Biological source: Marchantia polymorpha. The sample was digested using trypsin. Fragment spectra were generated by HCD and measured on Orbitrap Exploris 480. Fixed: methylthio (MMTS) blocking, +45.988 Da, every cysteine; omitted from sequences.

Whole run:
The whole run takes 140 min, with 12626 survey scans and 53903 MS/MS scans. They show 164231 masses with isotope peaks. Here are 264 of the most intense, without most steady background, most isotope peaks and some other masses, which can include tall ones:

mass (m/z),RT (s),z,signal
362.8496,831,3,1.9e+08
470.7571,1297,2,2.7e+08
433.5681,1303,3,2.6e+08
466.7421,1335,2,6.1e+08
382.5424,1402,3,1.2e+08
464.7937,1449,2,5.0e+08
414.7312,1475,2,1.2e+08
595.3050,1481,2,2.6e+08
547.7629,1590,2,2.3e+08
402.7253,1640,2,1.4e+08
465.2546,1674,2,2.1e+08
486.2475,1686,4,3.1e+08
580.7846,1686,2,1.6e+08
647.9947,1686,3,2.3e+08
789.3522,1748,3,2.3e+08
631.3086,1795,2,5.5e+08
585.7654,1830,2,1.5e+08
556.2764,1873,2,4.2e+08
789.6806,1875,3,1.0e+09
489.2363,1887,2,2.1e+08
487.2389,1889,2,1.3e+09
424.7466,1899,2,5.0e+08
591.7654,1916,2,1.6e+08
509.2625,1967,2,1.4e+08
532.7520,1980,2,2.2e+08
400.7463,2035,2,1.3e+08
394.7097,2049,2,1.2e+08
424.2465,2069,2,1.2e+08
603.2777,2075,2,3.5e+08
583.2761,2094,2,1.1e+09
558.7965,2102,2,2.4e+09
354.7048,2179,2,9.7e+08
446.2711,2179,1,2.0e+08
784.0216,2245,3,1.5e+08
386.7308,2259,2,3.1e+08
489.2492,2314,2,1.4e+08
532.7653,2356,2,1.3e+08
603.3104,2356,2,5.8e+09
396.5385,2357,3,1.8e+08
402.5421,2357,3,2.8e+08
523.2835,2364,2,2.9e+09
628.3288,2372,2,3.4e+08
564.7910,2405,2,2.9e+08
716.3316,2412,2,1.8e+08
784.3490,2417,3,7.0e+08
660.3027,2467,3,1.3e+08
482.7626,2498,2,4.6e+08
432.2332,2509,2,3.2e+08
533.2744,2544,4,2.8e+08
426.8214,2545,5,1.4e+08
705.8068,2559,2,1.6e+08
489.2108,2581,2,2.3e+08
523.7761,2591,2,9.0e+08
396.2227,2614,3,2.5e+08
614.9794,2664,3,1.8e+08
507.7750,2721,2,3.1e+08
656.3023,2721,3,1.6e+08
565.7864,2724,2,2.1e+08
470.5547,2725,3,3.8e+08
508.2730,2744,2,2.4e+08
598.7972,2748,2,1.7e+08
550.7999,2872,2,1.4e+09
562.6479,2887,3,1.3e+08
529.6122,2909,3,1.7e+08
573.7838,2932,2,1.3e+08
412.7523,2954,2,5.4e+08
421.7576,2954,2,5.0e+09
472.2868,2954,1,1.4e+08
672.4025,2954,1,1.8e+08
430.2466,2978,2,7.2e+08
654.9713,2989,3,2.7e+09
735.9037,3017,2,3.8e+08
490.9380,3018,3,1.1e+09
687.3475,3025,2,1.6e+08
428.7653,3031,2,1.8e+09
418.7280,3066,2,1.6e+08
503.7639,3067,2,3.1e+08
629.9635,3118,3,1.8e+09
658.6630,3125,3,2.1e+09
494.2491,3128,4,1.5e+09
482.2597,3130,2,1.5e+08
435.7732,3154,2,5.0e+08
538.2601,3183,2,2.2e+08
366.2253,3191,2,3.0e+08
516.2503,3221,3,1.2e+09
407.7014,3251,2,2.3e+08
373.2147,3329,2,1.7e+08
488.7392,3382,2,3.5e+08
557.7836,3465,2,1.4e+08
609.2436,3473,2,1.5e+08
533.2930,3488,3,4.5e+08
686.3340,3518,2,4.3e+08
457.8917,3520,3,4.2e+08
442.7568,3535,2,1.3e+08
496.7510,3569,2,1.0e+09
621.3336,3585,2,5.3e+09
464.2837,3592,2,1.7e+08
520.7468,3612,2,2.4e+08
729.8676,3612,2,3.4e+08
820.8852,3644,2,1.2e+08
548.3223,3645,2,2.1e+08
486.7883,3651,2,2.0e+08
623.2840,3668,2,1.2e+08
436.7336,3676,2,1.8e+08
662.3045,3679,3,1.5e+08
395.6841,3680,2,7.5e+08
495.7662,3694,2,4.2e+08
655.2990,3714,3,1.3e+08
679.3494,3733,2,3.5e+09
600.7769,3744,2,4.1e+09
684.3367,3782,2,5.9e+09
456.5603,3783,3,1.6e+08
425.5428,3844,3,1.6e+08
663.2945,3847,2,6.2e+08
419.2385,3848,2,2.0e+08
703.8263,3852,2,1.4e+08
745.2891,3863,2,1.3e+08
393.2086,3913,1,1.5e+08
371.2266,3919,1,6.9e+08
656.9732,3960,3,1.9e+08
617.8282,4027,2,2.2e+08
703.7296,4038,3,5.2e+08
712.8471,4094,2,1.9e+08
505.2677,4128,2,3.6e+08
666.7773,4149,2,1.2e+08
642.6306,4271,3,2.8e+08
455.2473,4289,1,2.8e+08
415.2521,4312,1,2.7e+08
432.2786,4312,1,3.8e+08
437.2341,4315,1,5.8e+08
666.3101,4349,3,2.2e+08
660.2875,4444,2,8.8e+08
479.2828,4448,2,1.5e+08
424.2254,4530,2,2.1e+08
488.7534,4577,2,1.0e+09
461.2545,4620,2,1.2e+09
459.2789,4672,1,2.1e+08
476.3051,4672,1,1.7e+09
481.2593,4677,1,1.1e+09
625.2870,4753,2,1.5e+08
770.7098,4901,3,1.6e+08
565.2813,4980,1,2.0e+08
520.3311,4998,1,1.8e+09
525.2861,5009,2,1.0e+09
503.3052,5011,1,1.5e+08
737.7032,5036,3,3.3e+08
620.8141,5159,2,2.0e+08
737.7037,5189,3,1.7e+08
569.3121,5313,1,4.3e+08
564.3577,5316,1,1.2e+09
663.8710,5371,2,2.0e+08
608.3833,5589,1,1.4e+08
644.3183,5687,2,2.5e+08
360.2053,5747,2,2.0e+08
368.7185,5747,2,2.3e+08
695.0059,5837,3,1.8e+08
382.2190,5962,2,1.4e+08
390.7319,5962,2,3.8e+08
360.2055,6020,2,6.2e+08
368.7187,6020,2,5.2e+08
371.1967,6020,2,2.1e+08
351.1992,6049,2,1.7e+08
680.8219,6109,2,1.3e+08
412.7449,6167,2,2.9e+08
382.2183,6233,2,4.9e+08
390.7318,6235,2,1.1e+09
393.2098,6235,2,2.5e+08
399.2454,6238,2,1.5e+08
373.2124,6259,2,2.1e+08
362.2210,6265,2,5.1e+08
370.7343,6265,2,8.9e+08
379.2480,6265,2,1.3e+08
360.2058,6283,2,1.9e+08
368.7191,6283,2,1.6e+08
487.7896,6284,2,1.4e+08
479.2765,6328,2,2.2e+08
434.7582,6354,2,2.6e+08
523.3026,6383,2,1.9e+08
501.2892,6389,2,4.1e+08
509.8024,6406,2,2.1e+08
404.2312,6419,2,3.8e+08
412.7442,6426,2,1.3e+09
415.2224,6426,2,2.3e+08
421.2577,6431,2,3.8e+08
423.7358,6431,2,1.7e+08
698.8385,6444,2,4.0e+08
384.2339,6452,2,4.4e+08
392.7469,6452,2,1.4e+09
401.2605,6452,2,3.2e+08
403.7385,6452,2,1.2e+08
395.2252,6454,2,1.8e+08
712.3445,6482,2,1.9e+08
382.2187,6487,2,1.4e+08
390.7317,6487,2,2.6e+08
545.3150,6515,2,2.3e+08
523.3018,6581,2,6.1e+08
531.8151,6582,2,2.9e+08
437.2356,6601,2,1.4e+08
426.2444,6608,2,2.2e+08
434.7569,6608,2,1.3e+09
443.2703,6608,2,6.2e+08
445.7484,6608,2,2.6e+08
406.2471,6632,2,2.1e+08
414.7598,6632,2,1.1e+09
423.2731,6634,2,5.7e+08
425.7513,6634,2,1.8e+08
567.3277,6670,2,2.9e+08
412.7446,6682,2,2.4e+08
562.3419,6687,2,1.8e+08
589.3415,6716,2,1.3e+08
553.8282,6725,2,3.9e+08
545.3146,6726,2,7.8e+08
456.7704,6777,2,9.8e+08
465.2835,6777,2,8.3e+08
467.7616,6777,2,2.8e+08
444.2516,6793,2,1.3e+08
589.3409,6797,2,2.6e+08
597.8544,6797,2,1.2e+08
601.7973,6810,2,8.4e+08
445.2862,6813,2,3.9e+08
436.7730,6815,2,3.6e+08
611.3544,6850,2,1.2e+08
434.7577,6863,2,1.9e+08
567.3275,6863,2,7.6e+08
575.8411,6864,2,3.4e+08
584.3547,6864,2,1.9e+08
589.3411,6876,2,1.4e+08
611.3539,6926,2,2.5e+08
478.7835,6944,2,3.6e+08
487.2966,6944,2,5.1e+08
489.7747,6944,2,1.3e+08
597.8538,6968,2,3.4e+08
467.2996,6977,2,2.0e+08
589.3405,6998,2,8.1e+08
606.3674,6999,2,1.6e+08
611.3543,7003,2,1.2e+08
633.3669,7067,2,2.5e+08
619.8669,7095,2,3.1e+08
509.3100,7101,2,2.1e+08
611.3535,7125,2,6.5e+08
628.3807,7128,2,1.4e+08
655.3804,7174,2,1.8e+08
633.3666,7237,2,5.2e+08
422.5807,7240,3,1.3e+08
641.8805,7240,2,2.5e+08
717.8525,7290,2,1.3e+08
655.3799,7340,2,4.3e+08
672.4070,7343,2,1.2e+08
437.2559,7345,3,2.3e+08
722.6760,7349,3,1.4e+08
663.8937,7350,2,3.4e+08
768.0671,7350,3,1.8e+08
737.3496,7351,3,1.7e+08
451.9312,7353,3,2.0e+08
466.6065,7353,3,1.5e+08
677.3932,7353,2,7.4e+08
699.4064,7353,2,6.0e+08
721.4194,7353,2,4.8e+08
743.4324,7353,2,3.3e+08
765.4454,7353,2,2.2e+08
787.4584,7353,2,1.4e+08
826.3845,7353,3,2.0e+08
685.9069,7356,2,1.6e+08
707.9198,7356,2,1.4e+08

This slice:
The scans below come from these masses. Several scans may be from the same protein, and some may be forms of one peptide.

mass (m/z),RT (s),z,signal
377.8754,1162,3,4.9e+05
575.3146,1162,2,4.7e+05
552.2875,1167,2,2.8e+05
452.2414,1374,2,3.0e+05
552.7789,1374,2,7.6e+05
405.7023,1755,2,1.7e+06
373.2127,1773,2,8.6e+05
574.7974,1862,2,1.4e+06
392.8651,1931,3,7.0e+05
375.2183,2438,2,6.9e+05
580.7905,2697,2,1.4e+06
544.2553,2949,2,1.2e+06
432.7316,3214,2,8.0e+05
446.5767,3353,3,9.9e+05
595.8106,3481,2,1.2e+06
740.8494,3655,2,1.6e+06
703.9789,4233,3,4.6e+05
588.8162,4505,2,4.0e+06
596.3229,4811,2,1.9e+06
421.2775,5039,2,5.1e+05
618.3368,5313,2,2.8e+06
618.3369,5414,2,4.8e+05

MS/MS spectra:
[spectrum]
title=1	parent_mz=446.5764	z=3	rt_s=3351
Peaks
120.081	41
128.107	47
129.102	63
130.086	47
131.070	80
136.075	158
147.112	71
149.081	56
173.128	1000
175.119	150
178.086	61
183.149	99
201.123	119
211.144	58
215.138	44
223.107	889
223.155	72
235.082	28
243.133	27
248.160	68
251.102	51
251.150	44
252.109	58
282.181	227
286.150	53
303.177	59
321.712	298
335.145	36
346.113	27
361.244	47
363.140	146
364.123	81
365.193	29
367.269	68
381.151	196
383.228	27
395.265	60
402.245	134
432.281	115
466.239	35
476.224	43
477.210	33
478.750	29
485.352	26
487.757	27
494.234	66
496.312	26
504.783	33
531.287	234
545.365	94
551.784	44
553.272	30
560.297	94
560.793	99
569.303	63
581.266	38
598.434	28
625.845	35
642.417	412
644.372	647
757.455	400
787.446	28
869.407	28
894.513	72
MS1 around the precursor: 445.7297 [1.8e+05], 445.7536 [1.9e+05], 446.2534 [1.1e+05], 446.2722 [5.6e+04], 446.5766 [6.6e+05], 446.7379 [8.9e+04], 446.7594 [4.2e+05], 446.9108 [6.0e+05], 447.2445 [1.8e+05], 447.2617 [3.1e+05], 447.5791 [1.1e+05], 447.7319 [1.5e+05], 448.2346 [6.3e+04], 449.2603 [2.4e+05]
Ions assigned:
175.119 → y1 +R
303.177 → y2 +Q
402.245 → y3 +V
531.287 → y4 +E
644.372 → y5 +L
757.455 → y6 +I
894.513 → y7 +H
504.783 → y8(2+) +N
569.303 → y9(2+) +E
625.845 → y10(2+) +L
201.123 → b2 +SL
581.266 → b5 +ENH
286.150 → y2-NH3
560.297 → y9-H2O(2+)
560.793 → y9-NH3(2+)
173.128 → a2
553.272 → a5
215.138 → internal LE-CO
223.155 → internal HI-CO
243.133 → internal LE
251.150 → internal HI
252.109 → internal NH
363.140 → internal ENH-H2O
365.193 → internal NHI
381.151 → internal ENH
494.234 → internal LENH
Best hit: SLENHILEVQR, 0.99

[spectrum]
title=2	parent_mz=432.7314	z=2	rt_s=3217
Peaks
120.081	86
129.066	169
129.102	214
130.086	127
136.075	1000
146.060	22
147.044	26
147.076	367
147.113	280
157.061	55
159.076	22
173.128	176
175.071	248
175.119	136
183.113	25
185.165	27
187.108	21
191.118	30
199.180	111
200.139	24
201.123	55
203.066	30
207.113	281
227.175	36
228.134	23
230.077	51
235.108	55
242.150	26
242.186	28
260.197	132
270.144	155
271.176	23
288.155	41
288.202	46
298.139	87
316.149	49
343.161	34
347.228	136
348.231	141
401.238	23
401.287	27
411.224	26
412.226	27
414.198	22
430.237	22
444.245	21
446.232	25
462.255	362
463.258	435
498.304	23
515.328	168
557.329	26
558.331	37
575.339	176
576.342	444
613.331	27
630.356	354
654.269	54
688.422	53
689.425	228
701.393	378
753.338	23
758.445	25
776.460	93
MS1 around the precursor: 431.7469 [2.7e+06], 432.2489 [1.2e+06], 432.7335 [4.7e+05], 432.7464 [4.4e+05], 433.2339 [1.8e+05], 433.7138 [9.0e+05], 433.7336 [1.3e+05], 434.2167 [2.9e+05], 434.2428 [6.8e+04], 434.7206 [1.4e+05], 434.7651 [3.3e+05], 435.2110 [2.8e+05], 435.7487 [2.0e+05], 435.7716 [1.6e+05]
Ions assigned:
175.119 → y1 +R
288.202 → y2 +L
401.287 → y3 +L
515.328 → y4 +N
630.356 → y5 +D
701.393 → y6 +A
235.108 → b2 +YA
271.176 → y2-NH3
498.304 → y4-NH3
613.331 → y5-NH3
207.113 → a2
343.161 → internal DNL
414.198 → internal ADNL
136.075 → immonium Y
Best hit: YADNLLR, 0.99

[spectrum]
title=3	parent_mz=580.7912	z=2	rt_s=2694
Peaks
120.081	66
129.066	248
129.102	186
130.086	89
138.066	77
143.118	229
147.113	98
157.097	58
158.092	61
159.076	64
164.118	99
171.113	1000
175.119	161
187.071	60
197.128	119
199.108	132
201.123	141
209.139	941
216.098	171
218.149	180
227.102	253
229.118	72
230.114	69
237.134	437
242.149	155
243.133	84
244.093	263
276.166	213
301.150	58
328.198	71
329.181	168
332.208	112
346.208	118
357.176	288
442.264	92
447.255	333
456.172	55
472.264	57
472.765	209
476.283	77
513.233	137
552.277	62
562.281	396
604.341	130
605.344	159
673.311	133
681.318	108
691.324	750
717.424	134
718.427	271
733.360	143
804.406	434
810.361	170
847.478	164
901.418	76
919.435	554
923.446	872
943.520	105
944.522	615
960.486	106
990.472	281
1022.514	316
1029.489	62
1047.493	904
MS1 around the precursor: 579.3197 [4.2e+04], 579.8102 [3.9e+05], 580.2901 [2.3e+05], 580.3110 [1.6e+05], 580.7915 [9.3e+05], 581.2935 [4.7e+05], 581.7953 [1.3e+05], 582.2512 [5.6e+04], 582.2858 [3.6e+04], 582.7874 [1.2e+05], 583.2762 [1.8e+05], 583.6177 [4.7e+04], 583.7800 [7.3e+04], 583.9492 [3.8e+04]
Ions assigned:
147.113 → y1 +K
218.149 → y2 +A
346.208 → y3 +Q
447.255 → y4 +T
562.281 → y5 +D
691.324 → y6 +E
804.406 → y7 +L
919.435 → y8 +D
990.472 → y9 +A
1047.493 → y10 +G
171.113 → b2 +LG
242.149 → b3 +A
357.176 → b4 +D
129.102 → y1-H2O
130.086 → y1-NH3
201.123 → y2-NH3
328.198 → y3-H2O
329.181 → y3-NH3
673.311 → y6-H2O
901.418 → y8-H2O
1029.489 → y10-H2O
143.118 → a2
129.066 → internal GA
159.076 → internal AD-CO
187.071 → internal AD
229.118 → internal DL
230.114 → internal TQ
243.133 → internal LE
244.093 → internal GAD
301.150 → internal TQA
Best hit: LGADLEDTQAK, 0.99

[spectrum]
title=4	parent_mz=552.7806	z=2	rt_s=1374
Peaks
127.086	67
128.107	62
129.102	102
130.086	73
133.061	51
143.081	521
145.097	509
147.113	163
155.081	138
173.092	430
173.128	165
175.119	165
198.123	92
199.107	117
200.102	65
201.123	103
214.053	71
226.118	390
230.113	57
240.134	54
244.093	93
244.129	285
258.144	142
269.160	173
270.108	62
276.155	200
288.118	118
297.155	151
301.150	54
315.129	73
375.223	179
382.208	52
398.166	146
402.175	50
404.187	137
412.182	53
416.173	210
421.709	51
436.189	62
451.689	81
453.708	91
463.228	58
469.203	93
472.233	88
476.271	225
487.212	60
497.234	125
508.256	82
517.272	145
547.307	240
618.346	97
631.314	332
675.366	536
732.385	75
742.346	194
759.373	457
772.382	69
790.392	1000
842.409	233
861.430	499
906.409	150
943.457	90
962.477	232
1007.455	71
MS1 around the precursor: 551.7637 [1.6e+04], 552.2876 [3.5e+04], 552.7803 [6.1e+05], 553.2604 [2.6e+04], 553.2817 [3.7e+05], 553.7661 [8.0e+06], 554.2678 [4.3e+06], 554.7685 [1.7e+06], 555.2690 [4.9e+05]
Ions assigned:
147.113 → y1 +K
276.155 → y2 +E
375.223 → y3 +V
476.271 → y4 +T
547.307 → y5 +A
618.346 → y6 +A
675.366 → y7 +G
790.392 → y8 +N[Deamidated]
861.430 → y9 +A
962.477 → y10 +T
143.081 → b2 +AA
244.129 → b3 +T
487.212 → b6 +AN[Deamidated]G
129.102 → y1-H2O
130.086 → y1-NH3
258.144 → y2-H2O
772.382 → y8-H2O
508.256 → y11-H2O(2+)
226.118 → b3-H2O
297.155 → b4-H2O
412.182 → b5-H2O
469.203 → b6-H2O
145.097 → internal AT-CO
155.081 → internal AT-H2O
173.092 → internal AT
173.128 → internal TV-CO
200.102 → internal GAA
201.123 → internal TV
244.093 → internal AN[Deamidated]G
270.108 → internal TAN[Deamidated]-H2O
288.118 → internal TAN[Deamidated]
301.150 → internal GAAT
315.129 → internal AN[Deamidated]GA
Best hit: AATAN[Deamidated]GAATVEK, 0.99

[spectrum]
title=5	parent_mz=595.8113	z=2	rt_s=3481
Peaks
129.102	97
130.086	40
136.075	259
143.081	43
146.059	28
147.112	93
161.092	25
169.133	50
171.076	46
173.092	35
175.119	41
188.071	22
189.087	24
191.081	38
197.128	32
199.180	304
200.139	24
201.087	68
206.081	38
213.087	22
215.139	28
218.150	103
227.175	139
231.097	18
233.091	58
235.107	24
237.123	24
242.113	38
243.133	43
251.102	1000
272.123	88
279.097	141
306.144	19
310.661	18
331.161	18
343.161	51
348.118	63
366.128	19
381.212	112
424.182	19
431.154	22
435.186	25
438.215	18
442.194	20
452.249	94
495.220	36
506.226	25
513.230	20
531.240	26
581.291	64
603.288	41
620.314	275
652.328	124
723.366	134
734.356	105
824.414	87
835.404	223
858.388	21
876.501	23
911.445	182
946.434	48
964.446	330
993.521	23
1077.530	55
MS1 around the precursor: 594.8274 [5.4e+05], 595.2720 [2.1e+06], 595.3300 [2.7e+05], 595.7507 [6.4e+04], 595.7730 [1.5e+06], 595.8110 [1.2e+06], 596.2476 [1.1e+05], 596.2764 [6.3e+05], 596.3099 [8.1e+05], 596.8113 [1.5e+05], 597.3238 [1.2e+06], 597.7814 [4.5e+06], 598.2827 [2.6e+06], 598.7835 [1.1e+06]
Ions assigned:
175.119 → y1 +R
620.314 → y5
310.661 → y5(2+)
734.356 → y6 +N
835.404 → y7 +T
964.446 → y8 +E
1077.530 → y9 +L
227.175 → b2 +LL
603.288 → y5-NH3
946.434 → y8-H2O
199.180 → a2
442.194 → internal ETNP
Best hit: LLETNPNSFR, 0.99

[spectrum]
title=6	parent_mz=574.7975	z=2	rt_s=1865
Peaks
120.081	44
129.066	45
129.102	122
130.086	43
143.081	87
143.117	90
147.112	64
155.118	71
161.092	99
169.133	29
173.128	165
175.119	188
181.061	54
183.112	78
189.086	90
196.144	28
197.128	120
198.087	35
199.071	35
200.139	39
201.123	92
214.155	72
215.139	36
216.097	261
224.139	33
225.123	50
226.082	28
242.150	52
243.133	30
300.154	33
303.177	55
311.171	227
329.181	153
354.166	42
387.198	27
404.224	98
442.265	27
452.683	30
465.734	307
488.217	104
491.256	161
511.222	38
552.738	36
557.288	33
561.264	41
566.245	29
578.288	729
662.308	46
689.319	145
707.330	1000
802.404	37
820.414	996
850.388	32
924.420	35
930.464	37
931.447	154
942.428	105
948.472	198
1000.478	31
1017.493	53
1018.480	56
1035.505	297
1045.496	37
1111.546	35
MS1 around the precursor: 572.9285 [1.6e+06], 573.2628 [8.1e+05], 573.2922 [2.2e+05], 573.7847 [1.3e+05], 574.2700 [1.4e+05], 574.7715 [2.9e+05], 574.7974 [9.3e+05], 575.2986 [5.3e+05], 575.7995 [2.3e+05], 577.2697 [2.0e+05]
Ions assigned:
175.119 → y1 +R
303.177 → y2 +Q
404.224 → y3 +T
491.256 → y4 +S
578.288 → y5 +S
707.330 → y6 +E
354.166 → y6(2+)
820.414 → y7 +L
948.472 → y8 +Q
1035.505 → y9 +S
201.123 → b2 +LS
329.181 → b3 +Q
442.265 → b4 +L
387.198 → y3-NH3
561.264 → y5-NH3
689.319 → y6-H2O
802.404 → y7-H2O
930.464 → y8-H2O
931.447 → y8-NH3
465.734 → y8-H2O(2+)
1017.493 → y9-H2O
1018.480 → y9-NH3
183.112 → b2-H2O
311.171 → b3-H2O
173.128 → a2
161.092 → internal ST-CO
189.086 → internal ST
198.087 → internal SQ-H2O
214.155 → internal QL-CO
215.139 → internal LE-CO
216.097 → internal SQ
225.123 → internal LE-H2O
242.150 → internal QL
243.133 → internal LE
Best hit: LSQLESSTQR, 0.99

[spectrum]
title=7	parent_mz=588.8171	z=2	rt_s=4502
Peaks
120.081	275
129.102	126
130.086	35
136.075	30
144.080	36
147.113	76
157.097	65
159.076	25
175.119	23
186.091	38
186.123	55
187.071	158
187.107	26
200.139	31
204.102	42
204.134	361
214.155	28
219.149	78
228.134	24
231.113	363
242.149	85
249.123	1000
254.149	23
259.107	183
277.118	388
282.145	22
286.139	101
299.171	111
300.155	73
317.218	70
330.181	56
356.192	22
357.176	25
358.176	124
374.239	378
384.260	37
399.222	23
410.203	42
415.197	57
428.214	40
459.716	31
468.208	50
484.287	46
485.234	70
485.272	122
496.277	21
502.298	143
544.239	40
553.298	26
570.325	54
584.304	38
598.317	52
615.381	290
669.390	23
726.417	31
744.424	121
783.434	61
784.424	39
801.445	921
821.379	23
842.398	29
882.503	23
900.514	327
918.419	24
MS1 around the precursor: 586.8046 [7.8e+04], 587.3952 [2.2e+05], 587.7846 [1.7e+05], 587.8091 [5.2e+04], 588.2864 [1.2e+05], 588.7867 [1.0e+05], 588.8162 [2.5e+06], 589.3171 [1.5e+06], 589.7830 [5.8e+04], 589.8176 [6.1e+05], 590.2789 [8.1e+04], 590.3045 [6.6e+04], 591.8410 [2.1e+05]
Ions assigned:
147.113 → y1 +K
204.134 → y2 +G
317.218 → y3 +I
374.239 → y4 +G
502.298 → y5 +Q
615.381 → y6 +L
744.424 → y7 +E
801.445 → y8 +G
900.514 → y9 +V
277.118 → b2 +EF
129.102 → y1-H2O
130.086 → y1-NH3
186.123 → y2-H2O
187.107 → y2-NH3
485.272 → y5-NH3
726.417 → y7-H2O
783.434 → y8-H2O
784.424 → y8-NH3
882.503 → y9-H2O
259.107 → b2-H2O
358.176 → b3-H2O
415.197 → b4-H2O
544.239 → b5-H2O
842.398 → b8-H2O
249.123 → a2
157.097 → internal VG
159.076 → internal GE-CO
187.071 → internal GE
214.155 → internal LQ-CO
228.134 → internal GIG
242.149 → internal LQ
282.145 → internal GEL-H2O
286.139 → internal VGE
299.171 → internal LQG
300.155 → internal GEL
356.192 → internal QGIG
399.222 → internal VGEL
428.214 → internal GELQ
120.081 → immonium F
Best hit: EFVGELQGIGK, 0.99

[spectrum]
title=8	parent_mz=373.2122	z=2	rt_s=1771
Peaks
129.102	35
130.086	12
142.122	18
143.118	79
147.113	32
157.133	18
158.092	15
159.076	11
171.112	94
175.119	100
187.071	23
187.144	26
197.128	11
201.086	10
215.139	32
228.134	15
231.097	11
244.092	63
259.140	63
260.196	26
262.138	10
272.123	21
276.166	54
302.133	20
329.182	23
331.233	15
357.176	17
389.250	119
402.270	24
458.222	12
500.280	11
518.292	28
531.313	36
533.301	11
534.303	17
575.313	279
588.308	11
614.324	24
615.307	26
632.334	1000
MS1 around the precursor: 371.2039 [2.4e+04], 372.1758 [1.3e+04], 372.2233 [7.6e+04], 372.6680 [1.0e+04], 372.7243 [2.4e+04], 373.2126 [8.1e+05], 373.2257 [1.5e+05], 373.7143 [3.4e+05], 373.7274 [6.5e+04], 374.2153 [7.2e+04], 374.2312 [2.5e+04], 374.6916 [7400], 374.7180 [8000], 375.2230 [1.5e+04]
Ions assigned:
175.119 → y1 +R
276.166 → y2 +T
389.250 → y3 +I
518.292 → y4 +E
575.313 → y5 +G
632.334 → y6 +G
171.112 → b2 +LG
228.134 → b3 +G
357.176 → b4 +E
158.092 → y1-NH3
259.140 → y2-NH3
500.280 → y4-H2O
614.324 → y6-H2O
615.307 → y6-NH3
143.118 → a2
329.182 → a4
159.076 → internal GE-CO
187.071 → internal GE
187.144 → internal IT-CO
197.128 → internal IT-H2O
215.139 → internal IT
244.092 → internal GGE
Best hit: LGGEITR, 0.99

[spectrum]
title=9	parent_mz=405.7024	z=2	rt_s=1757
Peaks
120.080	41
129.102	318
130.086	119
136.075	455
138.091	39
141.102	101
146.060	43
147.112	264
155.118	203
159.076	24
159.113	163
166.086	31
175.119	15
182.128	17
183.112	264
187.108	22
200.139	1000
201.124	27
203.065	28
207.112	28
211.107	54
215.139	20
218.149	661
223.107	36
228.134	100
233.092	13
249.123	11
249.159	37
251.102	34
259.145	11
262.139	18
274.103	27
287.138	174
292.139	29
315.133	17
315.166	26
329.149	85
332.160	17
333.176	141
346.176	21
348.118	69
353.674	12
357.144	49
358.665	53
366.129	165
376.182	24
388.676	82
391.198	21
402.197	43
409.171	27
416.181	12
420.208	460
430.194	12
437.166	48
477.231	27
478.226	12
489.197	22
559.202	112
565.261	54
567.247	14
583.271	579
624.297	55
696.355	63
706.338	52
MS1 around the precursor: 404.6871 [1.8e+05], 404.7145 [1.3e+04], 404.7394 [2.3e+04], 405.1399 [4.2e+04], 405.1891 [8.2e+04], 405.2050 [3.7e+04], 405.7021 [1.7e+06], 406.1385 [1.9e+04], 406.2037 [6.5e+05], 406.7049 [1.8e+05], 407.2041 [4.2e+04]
Ions assigned:
147.112 → y1 +K
218.149 → y2 +A
333.176 → y3 +D
420.208 → y4 +S
583.271 → y5 +Y
292.139 → y5(2+)
696.355 → y6 +L
228.134 → b2 +NL
391.198 → b3 +Y
478.226 → b4 +S
129.102 → y1-H2O
130.086 → y1-NH3
201.124 → y2-NH3
315.166 → y3-H2O
402.197 → y4-H2O
565.261 → y5-H2O
211.107 → b2-NH3
200.139 → a2
203.065 → internal SD
223.107 → internal YS-CO
233.092 → internal YS-H2O
251.102 → internal YS
274.103 → internal SDA
348.118 → internal YSD-H2O
366.129 → internal YSD
437.166 → internal YSDA
136.075 → immonium Y
Best hit: NLYSDAK, 0.99

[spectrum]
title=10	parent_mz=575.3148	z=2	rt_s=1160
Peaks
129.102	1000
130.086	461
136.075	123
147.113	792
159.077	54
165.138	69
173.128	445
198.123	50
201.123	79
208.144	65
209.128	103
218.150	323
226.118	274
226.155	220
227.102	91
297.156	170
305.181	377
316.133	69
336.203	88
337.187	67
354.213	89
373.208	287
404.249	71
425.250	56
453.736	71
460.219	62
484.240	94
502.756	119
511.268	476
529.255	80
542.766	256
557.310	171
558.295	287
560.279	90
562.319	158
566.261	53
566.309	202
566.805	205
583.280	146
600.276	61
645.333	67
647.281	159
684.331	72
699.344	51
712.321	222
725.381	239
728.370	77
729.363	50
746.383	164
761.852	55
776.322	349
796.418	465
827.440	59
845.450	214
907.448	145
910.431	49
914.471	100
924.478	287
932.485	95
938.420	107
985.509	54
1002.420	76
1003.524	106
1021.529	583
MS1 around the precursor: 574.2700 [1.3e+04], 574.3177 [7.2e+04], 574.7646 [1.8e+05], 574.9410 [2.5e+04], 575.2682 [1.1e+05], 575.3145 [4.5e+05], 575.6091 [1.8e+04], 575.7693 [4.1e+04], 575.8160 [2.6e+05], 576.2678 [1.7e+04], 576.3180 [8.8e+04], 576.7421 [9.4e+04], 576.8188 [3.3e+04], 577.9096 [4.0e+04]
Ions assigned:
147.113 → y1 +K
218.150 → y2 +A
305.181 → y3 +S
404.249 → y4 +V
562.319 → y6 +GT
725.381 → y7 +Y
796.418 → y8 +A
924.478 → y9 +Q
1021.529 → y10 +P
511.268 → y10(2+)
226.155 → b2 +KP
354.213 → b3 +Q
425.250 → b4 +A
645.333 → b6 +YG
746.383 → b7 +T
845.450 → b8 +V
932.485 → b9 +S
1003.524 → b10 +A
129.102 → y1-H2O
130.086 → y1-NH3
201.123 → y2-NH3
907.448 → y9-NH3
453.736 → y9-H2O(2+)
502.756 → y10-NH3(2+)
208.144 → b2-H2O
209.128 → b2-NH3
336.203 → b3-H2O
337.187 → b3-NH3
728.370 → b7-H2O
827.440 → b8-H2O
914.471 → b9-H2O
985.509 → b10-H2O
566.309 → precursor-H2O(2+)
566.805 → precursor-NH3(2+)
159.077 → internal GT
198.123 → internal PQ-CO
226.118 → internal PQ
297.156 → internal PQA
460.219 → internal PQAY
136.075 → immonium Y
Best hit: KPQAYGTVSAK, 0.99

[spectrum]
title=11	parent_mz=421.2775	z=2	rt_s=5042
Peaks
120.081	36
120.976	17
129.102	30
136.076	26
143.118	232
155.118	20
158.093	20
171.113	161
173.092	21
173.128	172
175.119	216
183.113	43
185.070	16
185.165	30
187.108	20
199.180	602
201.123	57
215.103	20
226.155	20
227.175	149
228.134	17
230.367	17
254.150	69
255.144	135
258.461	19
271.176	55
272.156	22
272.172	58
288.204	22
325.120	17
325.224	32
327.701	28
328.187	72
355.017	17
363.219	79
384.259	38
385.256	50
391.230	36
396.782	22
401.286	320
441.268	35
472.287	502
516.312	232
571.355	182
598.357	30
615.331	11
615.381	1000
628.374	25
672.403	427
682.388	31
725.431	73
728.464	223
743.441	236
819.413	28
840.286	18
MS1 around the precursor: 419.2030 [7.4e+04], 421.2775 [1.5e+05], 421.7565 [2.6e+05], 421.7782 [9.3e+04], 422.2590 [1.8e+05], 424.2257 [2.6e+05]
Ions assigned:
175.119 → y1 +R
288.204 → y2 +L
401.286 → y3 +L
516.312 → y4 +D
615.381 → y5 +V
728.464 → y6 +I
227.175 → b2 +II
441.268 → b4 +VD
158.093 → y1-NH3
271.176 → y2-NH3
384.259 → y3-NH3
598.357 → y5-NH3
199.180 → a2
187.108 → internal VD-CO
215.103 → internal VD
328.187 → internal IVD
Best hit: IIVDLLR, 0.75 or LLVDLLR, 0.05 or ILVDLIR, 0.05 or LIVDLLR, 0.05
These differ only by I and L, which have the same mass.

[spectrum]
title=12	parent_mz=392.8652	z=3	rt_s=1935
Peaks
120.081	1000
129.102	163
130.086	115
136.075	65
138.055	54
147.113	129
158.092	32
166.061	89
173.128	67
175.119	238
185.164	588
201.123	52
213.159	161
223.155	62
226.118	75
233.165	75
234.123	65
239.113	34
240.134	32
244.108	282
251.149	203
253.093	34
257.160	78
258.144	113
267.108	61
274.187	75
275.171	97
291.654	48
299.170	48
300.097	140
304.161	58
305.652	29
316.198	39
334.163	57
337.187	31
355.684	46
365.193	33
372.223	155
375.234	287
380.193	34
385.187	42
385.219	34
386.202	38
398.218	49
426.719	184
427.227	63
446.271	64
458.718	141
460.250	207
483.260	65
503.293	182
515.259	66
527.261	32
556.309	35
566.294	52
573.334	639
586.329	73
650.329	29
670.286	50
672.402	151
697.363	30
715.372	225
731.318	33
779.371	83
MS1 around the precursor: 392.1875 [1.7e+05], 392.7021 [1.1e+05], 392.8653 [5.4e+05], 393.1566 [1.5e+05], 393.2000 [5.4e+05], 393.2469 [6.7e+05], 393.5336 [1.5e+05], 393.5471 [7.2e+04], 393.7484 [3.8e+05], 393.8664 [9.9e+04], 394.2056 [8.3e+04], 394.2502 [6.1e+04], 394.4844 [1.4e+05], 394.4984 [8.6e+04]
Ions assigned:
175.119 → y1 +R
274.187 → y2 +V
375.234 → y3 +T
446.271 → y4 +A
503.293 → y5 +G
650.329 → y6 +M[Oxidation]
779.371 → y7 +E
458.718 → y8(2+) +H
515.259 → y9(2+) +L
398.218 → b3 +FLH
527.261 → b4 +E
731.318 → b6 +M[Oxidation]G
158.092 → y1-NH3
257.160 → y2-NH3
586.329 → y6-CH4SO
715.372 → y7-CH4SO
426.719 → y8-CH4SO(2+)
483.260 → y9-CH4SO(2+)
233.165 → a2
380.193 → internal LHE
120.081 → immonium F
Best hit: FLHEM[Oxidation]GATVR, 0.99

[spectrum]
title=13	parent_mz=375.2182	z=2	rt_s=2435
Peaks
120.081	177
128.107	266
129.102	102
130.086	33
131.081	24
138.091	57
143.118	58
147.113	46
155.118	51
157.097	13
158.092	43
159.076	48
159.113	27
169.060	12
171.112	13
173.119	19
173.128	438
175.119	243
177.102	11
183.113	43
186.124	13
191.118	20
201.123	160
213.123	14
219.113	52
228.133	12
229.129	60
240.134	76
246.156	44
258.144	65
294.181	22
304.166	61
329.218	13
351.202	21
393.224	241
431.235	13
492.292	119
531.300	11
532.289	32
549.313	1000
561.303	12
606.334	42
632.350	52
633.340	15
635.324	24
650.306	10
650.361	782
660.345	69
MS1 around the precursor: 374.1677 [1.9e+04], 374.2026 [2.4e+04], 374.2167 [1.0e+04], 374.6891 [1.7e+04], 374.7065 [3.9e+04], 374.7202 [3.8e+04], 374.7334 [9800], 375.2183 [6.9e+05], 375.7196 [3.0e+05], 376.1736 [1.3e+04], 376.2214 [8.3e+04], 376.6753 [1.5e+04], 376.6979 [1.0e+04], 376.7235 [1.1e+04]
Ions assigned:
175.119 → y1 +R
246.156 → y2 +A
393.224 → y3 +F
492.292 → y4 +V
549.313 → y5 +G
650.361 → y6 +T
201.123 → b2 +VT
258.144 → b3 +G
158.092 → y1-NH3
229.129 → y2-NH3
532.289 → y5-NH3
632.350 → y6-H2O
633.340 → y6-NH3
183.113 → b2-H2O
240.134 → b3-H2O
173.128 → a2
129.102 → internal GV-CO
131.081 → internal TG-CO
157.097 → internal GV
159.076 → internal TG
191.118 → internal FA-CO
219.113 → internal FA
304.166 → internal GVF
120.081 → immonium F
Best hit: VTGVFAR, 0.99

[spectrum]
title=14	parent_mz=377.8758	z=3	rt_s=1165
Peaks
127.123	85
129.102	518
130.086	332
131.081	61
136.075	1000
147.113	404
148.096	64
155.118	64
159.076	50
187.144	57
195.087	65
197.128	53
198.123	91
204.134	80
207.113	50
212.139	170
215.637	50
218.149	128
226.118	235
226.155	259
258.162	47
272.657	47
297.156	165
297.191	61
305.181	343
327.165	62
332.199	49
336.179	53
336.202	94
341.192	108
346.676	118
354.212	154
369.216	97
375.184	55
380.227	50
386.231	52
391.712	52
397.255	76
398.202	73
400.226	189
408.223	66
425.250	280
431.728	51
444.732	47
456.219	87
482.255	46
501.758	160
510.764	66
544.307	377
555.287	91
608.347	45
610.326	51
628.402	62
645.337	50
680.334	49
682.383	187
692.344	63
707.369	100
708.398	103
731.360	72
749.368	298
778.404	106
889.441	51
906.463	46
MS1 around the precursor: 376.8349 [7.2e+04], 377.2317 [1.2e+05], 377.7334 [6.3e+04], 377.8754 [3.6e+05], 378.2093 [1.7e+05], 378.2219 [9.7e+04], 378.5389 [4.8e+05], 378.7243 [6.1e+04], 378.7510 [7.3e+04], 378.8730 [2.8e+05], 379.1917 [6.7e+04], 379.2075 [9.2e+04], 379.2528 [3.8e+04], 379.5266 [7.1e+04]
Against scan 10, this peptide measures about 18.01 Da lighter. The peaks in common include scan 10's b2, b3, b4, b6, y1, y2 and y3. Moved by the same mass: that scan's y6 to 544.307, y7 to 707.369, y8 to 778.404, y9 to 906.463.
Ions assigned:
147.113 → y1 +K
218.149 → y2 +A
305.181 → y3 +S
544.307 → y6 +GT[Dehydrated]V
272.657 → y6(2+)
707.369 → y7 +Y
778.404 → y8 +A
906.463 → y9 +Q
226.155 → b2 +KP
354.212 → b3 +Q
425.250 → b4 +A
645.337 → b6 +YG
129.102 → y1-H2O
130.086 → y1-NH3
889.441 → y9-NH3
444.732 → y9-H2O(2+)
336.202 → b3-H2O
408.223 → b4-NH3
397.255 → a4
131.081 → internal SA-CO
159.076 → internal SA
198.123 → internal PQ-CO
226.118 → internal PQ
297.156 → internal PQA
327.165 → internal GT[Dehydrated]VS
136.075 → immonium Y
Best hit: KPQAYGT[Dehydrated]VSAK, 0.80

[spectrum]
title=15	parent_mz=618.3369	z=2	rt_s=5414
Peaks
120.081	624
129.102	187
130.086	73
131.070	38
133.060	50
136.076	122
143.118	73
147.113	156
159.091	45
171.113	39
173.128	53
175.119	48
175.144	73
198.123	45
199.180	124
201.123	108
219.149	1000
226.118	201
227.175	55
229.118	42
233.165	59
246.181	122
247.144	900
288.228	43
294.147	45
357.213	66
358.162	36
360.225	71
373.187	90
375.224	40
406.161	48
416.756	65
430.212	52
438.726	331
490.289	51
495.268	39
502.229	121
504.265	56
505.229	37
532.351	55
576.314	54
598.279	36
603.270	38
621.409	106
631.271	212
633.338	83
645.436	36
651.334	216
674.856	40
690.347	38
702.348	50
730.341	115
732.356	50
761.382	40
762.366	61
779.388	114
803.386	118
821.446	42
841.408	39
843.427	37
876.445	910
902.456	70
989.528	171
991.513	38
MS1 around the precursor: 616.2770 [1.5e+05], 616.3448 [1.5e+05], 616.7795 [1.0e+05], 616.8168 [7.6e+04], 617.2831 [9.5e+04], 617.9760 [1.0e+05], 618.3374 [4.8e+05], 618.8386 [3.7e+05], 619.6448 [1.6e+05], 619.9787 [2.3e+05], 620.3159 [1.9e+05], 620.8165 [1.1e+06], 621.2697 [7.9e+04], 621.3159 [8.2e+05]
Ions assigned:
147.113 → y1 +K
246.181 → y2 +V
375.224 → y3 +E
504.265 → y4 +E
651.334 → y5 +F
779.388 → y6 +Q
876.445 → y7 +P
438.726 → y7(2+)
989.528 → y8 +L
495.268 → y8(2+)
247.144 → b2 +VF
360.225 → b3 +L
129.102 → y1-H2O
130.086 → y1-NH3
357.213 → y3-H2O
761.382 → y6-H2O
762.366 → y6-NH3
430.212 → y7-NH3(2+)
219.149 → a2
198.123 → internal PQ-CO
201.123 → internal EV-CO
226.118 → internal PQ
229.118 → internal EV
358.162 → internal EEV
373.187 → internal PQF
406.161 → internal FEE
502.229 → internal PQFE
505.229 → internal FEEV
631.271 → internal PQFEE
730.341 → internal PQFEEV
120.081 → immonium F
Best hit: VFLPQFEEVK, 0.99

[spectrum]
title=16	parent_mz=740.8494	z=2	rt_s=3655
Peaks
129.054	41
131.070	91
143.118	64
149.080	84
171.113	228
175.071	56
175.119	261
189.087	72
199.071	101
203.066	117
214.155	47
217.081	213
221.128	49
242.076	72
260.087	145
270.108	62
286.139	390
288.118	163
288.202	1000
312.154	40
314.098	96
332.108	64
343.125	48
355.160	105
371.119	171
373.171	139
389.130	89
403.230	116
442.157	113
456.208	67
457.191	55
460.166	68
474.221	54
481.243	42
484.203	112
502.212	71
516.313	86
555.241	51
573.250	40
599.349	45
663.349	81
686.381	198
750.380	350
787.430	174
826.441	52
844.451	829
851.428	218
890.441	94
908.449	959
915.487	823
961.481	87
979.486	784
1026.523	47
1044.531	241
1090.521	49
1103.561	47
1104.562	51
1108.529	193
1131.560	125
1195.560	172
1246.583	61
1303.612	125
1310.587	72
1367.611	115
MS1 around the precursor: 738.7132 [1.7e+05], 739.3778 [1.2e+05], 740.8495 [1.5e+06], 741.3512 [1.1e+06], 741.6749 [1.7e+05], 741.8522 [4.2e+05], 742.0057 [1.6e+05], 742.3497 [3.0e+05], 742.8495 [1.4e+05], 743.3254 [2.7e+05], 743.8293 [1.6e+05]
Ions assigned:
175.119 → y1 +R
288.202 → y2 +I
403.230 → y3 +D
516.313 → y4 +L
663.349 → y5 +M[Oxidation]
750.380 → y6 +S
851.428 → y7 +T
908.449 → y8 +G
979.486 → y9 +A
1108.529 → y10 +E
1195.560 → y11 +S
1310.587 → y12 +D
1367.611 → y13 +G
171.113 → b2 +LG
286.139 → b3 +D
373.171 → b4 +S
502.212 → b5 +E
573.250 → b6 +A
599.349 → y5-CH4SO
686.381 → y6-CH4SO
787.430 → y7-CH4SO
844.451 → y8-CH4SO
890.441 → y8-H2O
915.487 → y9-CH4SO
961.481 → y9-H2O
481.243 → y9-H2O(2+)
1044.531 → y10-CH4SO
1090.521 → y10-H2O
1131.560 → y11-CH4SO
1246.583 → y12-CH4SO
1303.612 → y13-CH4SO
355.160 → b4-H2O
484.203 → b5-H2O
555.241 → b6-H2O
143.118 → a2
474.221 → a5
175.071 → internal DS-CO
189.087 → internal TS
199.071 → internal SE-H2O
203.066 → internal DS
217.081 → internal SE
242.076 → internal GDS-H2O
260.087 → internal GDS
270.108 → internal SEA-H2O
288.118 → internal SEA
314.098 → internal DSE-H2O
332.108 → internal DSE
389.130 → internal GDSE
Best hit: LGDSEAGTSM[Oxidation]LDIR, 0.99

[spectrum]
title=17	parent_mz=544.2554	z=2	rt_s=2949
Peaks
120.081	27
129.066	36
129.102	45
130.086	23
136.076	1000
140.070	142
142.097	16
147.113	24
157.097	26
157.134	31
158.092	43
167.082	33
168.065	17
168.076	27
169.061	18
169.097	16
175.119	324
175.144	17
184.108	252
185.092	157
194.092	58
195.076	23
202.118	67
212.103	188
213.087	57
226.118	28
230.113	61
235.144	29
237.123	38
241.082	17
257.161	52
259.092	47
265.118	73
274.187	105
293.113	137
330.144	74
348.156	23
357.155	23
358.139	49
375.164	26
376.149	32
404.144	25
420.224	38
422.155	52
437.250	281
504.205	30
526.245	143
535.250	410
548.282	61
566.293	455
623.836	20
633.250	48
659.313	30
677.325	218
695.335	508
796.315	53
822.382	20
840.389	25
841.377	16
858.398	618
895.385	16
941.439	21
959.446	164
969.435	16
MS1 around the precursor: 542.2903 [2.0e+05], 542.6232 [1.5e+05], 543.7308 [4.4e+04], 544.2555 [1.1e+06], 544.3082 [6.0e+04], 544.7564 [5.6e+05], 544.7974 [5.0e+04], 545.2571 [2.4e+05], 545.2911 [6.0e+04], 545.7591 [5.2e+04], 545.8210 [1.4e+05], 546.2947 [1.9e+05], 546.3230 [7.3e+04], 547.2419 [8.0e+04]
Ions assigned:
175.119 → y1 +R
274.187 → y2 +V
437.250 → y3 +Y
566.293 → y4 +E
695.335 → y5 +E
858.398 → y6 +Y
959.446 → y7 +T
230.113 → b2 +QT
158.092 → y1-NH3
257.161 → y2-NH3
420.224 → y3-NH3
548.282 → y4-H2O
677.325 → y5-H2O
840.389 → y6-H2O
841.377 → y6-NH3
941.439 → y7-H2O
212.103 → b2-H2O
213.087 → b2-NH3
375.164 → b3-H2O
376.149 → b3-NH3
504.205 → b4-H2O
633.250 → b5-H2O
796.315 → b6-H2O
895.385 → b7-H2O
202.118 → a2
535.250 → precursor-H2O(2+)
237.123 → internal TY-CO
241.082 → internal EE-H2O
259.092 → internal EE
265.118 → internal TY
293.113 → internal YE
404.144 → internal YEE-H2O
422.155 → internal YEE
136.076 → immonium Y
Best hit: QTYEEYVR, 0.99

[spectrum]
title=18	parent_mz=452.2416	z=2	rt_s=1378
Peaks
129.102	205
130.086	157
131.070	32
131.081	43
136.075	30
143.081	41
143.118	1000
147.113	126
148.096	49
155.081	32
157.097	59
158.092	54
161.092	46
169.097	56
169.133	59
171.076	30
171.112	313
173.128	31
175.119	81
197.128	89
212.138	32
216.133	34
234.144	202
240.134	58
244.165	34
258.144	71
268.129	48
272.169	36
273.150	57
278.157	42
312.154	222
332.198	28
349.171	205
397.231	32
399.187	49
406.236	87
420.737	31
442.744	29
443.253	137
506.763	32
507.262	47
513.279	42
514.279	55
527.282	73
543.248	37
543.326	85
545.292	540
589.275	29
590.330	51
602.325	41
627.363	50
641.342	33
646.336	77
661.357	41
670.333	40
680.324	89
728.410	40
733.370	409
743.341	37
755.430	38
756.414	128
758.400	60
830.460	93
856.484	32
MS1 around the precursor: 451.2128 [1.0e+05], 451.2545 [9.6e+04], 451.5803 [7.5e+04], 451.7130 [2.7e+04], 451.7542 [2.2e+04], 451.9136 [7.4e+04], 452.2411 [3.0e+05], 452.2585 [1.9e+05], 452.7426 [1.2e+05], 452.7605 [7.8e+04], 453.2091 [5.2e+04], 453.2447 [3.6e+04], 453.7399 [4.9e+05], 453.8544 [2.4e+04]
Ions assigned:
147.113 → y1 +K
234.144 → y2 +S
349.171 → y3 +D
545.292 → y5 +PV
273.150 → y5(2+)
646.336 → y6 +T
733.370 → y7 +S
171.112 → b2 +AV
258.144 → b3 +S
670.333 → b7
129.102 → y1-H2O
130.086 → y1-NH3
216.133 → y2-H2O
527.282 → y5-H2O
240.134 → b3-H2O
143.118 → a2
169.133 → internal PV-CO
197.128 → internal PV
312.154 → internal PVD
399.187 → internal PVDS
Best hit: AVSTPVDSK, 0.99

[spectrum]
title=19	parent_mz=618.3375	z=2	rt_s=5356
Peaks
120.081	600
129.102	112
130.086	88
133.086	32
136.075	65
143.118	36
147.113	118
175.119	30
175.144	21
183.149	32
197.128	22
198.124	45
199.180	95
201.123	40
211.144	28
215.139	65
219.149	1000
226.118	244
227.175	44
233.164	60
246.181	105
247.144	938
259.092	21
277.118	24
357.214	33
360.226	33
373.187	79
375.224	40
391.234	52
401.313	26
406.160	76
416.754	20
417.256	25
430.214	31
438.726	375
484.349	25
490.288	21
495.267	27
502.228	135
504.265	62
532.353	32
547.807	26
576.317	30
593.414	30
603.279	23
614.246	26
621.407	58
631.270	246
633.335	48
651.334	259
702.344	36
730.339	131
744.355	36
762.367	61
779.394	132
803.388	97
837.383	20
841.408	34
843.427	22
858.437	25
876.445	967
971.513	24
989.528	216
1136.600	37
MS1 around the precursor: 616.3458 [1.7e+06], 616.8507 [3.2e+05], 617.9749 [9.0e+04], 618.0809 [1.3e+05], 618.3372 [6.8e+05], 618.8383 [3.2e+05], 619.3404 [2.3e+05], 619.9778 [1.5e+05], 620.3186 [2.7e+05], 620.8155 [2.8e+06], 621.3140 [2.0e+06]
The same precursor as scan 15. The peaks in common include that scan's y3, y4, y5, y6, y7, y7(2+), y8 and y8(2+).
Ions assigned:
147.113 → y1 +K
246.181 → y2 +V
375.224 → y3 +E
504.265 → y4 +E
651.334 → y5 +F
779.394 → y6 +Q
876.445 → y7 +P
438.726 → y7(2+)
989.528 → y8 +L
495.267 → y8(2+)
1136.600 → y9 +F
247.144 → b2 +VF
360.226 → b3 +L
129.102 → y1-H2O
130.086 → y1-NH3
357.214 → y3-H2O
762.367 → y6-NH3
858.437 → y7-H2O
430.214 → y7-NH3(2+)
971.513 → y8-H2O
219.149 → a2
183.149 → internal LP-CO
198.124 → internal PQ-CO
211.144 → internal LP
226.118 → internal PQ
259.092 → internal EE
277.118 → internal FE
373.187 → internal PQF
406.160 → internal FEE
502.228 → internal PQFE
631.270 → internal PQFEE
730.339 → internal PQFEEV
120.081 → immonium F
Best hit: VFLPQFEEVK, 0.99

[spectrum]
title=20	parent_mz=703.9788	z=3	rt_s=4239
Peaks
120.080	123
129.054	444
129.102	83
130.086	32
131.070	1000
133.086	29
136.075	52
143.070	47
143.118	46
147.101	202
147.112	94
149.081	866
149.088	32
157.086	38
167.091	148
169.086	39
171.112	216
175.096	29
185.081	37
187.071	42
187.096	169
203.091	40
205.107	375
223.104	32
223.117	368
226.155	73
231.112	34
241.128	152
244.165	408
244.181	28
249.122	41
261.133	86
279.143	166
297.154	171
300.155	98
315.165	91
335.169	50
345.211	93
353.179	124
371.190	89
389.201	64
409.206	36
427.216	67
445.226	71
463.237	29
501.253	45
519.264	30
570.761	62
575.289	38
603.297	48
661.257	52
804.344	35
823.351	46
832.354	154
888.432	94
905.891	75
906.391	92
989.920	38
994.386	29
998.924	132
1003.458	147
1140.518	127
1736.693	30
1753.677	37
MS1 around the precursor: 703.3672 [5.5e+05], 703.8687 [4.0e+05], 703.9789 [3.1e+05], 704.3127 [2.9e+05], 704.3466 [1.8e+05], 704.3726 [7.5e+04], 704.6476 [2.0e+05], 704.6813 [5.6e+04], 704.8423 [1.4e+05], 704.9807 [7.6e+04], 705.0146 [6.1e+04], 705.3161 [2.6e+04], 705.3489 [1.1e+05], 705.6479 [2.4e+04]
Ions assigned:
147.112 → y1 +K
244.165 → y2 +P
345.211 → y3 +T
603.297 → y5 +EE
888.432 → y8 +GLD
1003.458 → y9 +N[Deamidated]
1140.518 → y10 +H
570.761 → y10(2+)
832.354 → y15(2+)
905.891 → y16(2+) +F
998.924 → y18(2+) +GE
171.112 → b2 +IG
300.155 → b3 +E
129.102 → y1-H2O
130.086 → y1-NH3
226.155 → y2-H2O
823.351 → y15-H2O(2+)
989.920 → y18-H2O(2+)
143.118 → a2
120.080 → immonium F
136.075 → immonium Y
906.391 → y16(2+) M+1
Best hit: IGEFGSDTYHN[Deamidated]GLDEETPK, 0.99

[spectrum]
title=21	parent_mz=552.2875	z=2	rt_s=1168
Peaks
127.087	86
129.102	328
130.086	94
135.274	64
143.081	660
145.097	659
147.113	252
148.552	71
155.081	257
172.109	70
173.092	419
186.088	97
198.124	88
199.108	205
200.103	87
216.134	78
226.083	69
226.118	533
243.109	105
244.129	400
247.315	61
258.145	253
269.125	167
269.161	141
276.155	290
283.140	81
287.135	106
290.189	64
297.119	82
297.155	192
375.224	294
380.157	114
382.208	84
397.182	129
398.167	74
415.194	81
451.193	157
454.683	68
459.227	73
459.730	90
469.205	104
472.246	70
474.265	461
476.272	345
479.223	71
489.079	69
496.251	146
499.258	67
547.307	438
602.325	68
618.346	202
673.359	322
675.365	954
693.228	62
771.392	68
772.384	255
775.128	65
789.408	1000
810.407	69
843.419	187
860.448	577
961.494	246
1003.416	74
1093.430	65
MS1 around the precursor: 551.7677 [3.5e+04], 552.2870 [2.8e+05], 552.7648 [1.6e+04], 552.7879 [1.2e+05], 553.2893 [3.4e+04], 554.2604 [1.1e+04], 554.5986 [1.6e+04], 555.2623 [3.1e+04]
Relative to scan 4, this peptide measures about 0.99 Da lighter. The peaks in common include that scan's b3, y1, y2, y3, y4, y5, y6 and y7. Shifted by that mass: that scan's y8 to 789.408, y9 to 860.448, y10 to 961.494.
Ions assigned:
147.113 → y1 +K
276.155 → y2 +E
375.224 → y3 +V
476.272 → y4 +T
547.307 → y5 +A
618.346 → y6 +A
675.365 → y7 +G
789.408 → y8 +N
860.448 → y9 +A
961.494 → y10 +T
143.081 → b2 +AA
244.129 → b3 +T
129.102 → y1-H2O
130.086 → y1-NH3
258.145 → y2-H2O
771.392 → y8-H2O
772.384 → y8-NH3
843.419 → y9-NH3
472.246 → y10-H2O(2+)
226.118 → b3-H2O
297.155 → b4-H2O
469.205 → b6-NH3
810.407 → b10-H2O
216.134 → a3
145.097 → internal AT-CO
155.081 → internal AT-H2O
173.092 → internal AT
186.088 → internal AN
200.103 → internal GAA
243.109 → internal ANG
269.125 → internal TAN-H2O
287.135 → internal TAN
Best hit: AATANGAATVEK, 0.99

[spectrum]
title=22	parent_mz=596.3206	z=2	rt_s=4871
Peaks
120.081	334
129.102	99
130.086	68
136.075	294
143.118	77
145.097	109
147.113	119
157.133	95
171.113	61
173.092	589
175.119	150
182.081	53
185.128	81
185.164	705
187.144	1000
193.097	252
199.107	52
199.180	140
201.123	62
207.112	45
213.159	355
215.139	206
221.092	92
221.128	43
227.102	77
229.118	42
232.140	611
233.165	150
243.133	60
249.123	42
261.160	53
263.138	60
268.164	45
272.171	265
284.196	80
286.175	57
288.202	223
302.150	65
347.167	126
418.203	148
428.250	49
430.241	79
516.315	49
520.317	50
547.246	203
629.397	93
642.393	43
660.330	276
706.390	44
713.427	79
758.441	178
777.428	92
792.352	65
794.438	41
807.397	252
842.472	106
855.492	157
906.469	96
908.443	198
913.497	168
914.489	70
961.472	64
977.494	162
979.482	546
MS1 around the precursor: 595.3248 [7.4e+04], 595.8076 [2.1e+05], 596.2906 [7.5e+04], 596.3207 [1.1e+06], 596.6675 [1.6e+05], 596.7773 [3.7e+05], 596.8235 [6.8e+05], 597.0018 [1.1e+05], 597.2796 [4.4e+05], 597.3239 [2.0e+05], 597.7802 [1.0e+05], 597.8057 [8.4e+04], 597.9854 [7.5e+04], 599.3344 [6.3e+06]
Ions assigned:
175.119 → y1 +R
232.140 → y2 +G
347.167 → y3 +N[Deamidated]
418.203 → y4 +A
547.246 → y5 +E
660.330 → y6 +L
807.397 → y7 +F
908.443 → y8 +T
979.482 → y9 +A
213.159 → b2 +LV
284.196 → b3 +A
961.472 → y9-H2O
185.164 → a2
120.081 → immonium F
Best hit: LVATFLEAN[Deamidated]GR, 0.99

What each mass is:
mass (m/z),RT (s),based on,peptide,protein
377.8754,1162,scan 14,KPQAYGT[Dehydrated]VSAK (uncertain),"Rhodanese domain-containing protein (A0AAF6BF53), if the peptide is right"
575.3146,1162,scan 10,KPQAYGTVSAK,Rhodanese domain-containing protein (A0AAF6BF53)
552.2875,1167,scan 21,AATANGAATVEK,Rhodanese domain-containing protein (A0AAF6BF53)
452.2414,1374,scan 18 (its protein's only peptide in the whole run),AVSTPVDSK,DNA damage-inducible protein 1 (A0A176WA46) (rests on one peptide)
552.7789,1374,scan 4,AATAN[Deamidated]GAATVEK,Rhodanese domain-containing protein (A0AAF6BF53)
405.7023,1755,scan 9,NLYSDAK,THI1
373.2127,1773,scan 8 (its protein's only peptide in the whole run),LGGEITR,Fe/B12 periplasmic-binding domain-containing protein (A0A176VRZ4) (rests on one peptide)
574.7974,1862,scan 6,LSQLESSTQR,UBA domain-containing protein (A0AAF6BHQ9)
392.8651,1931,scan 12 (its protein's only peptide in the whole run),FLHEM[Oxidation]GATVR,Uncharacterized protein (A0A176VFL1) (rests on one peptide)
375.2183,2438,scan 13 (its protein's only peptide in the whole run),VTGVFAR,ACT domain-containing protein (A0A176W859) (rests on one peptide)
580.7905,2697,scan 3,LGADLEDTQAK,WPP domain-containing protein (A0AAF6BQA0)
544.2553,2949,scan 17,QTYEEYVR,Auxin efflux carrier component (A0AAF6B3B2)
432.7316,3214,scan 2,YADNLLR,UBA domain-containing protein (A0AAF6BHQ9)
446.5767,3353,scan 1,SLENHILEVQR,UBA domain-containing protein (A0AAF6BHQ9)
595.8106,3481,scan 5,LLETNPNSFR,magnesium chelatase (A0A176VWT1)
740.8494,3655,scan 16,LGDSEAGTSM[Oxidation]LDIR,Rhodanese domain-containing protein (A0AAF6BF53)
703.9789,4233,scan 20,IGEFGSDTYHN[Deamidated]GLDEETPK,protein-histidine N-methyltransferase (A0AAF6C1H8)
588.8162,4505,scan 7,EFVGELQGIGK,Rhodanese domain-containing protein (A0AAF6BF53)
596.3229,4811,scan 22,LVATFLEAN[Deamidated]GR,magnesium chelatase (A0A176VWT1)
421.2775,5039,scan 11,IIVDLLR (I or L uncertain),WPP domain-containing protein (A0AAF6BQA0)
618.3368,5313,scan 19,VFLPQFEEVK,Rhodanese domain-containing protein (A0AAF6BF53)
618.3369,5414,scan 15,VFLPQFEEVK,Rhodanese domain-containing protein (A0AAF6BF53)

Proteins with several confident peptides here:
- Scans 1, 2 and 6: 3 peptides of UBA domain-containing protein (Mp_5g12800, A0AAF6BHQ9). These scans cover residues 146-152, 161-170 and 195-205 of its 635 residues.
- Scans 3 and 11: 2 peptides of WPP domain-containing protein (Mp_6g09590, A0AAF6BQA0). These scans cover residues 14-20 and 22-32 of its 584 residues.
- Scans 4, 7, 10, 15, 16, 19 and 21: 5 peptides of Rhodanese domain-containing protein (Mp_5g05200, A0AAF6BF53). These scans cover residues 163-173, 179-192 and 376-408 of its 533 residues. Scan 14 may belong here too.
- Scans 5 and 22: 2 peptides of magnesium chelatase (AXG93_2210s1010, A0A176VWT1). These scans cover residues 1529-1538 and 1540-1550 of its 1579 residues.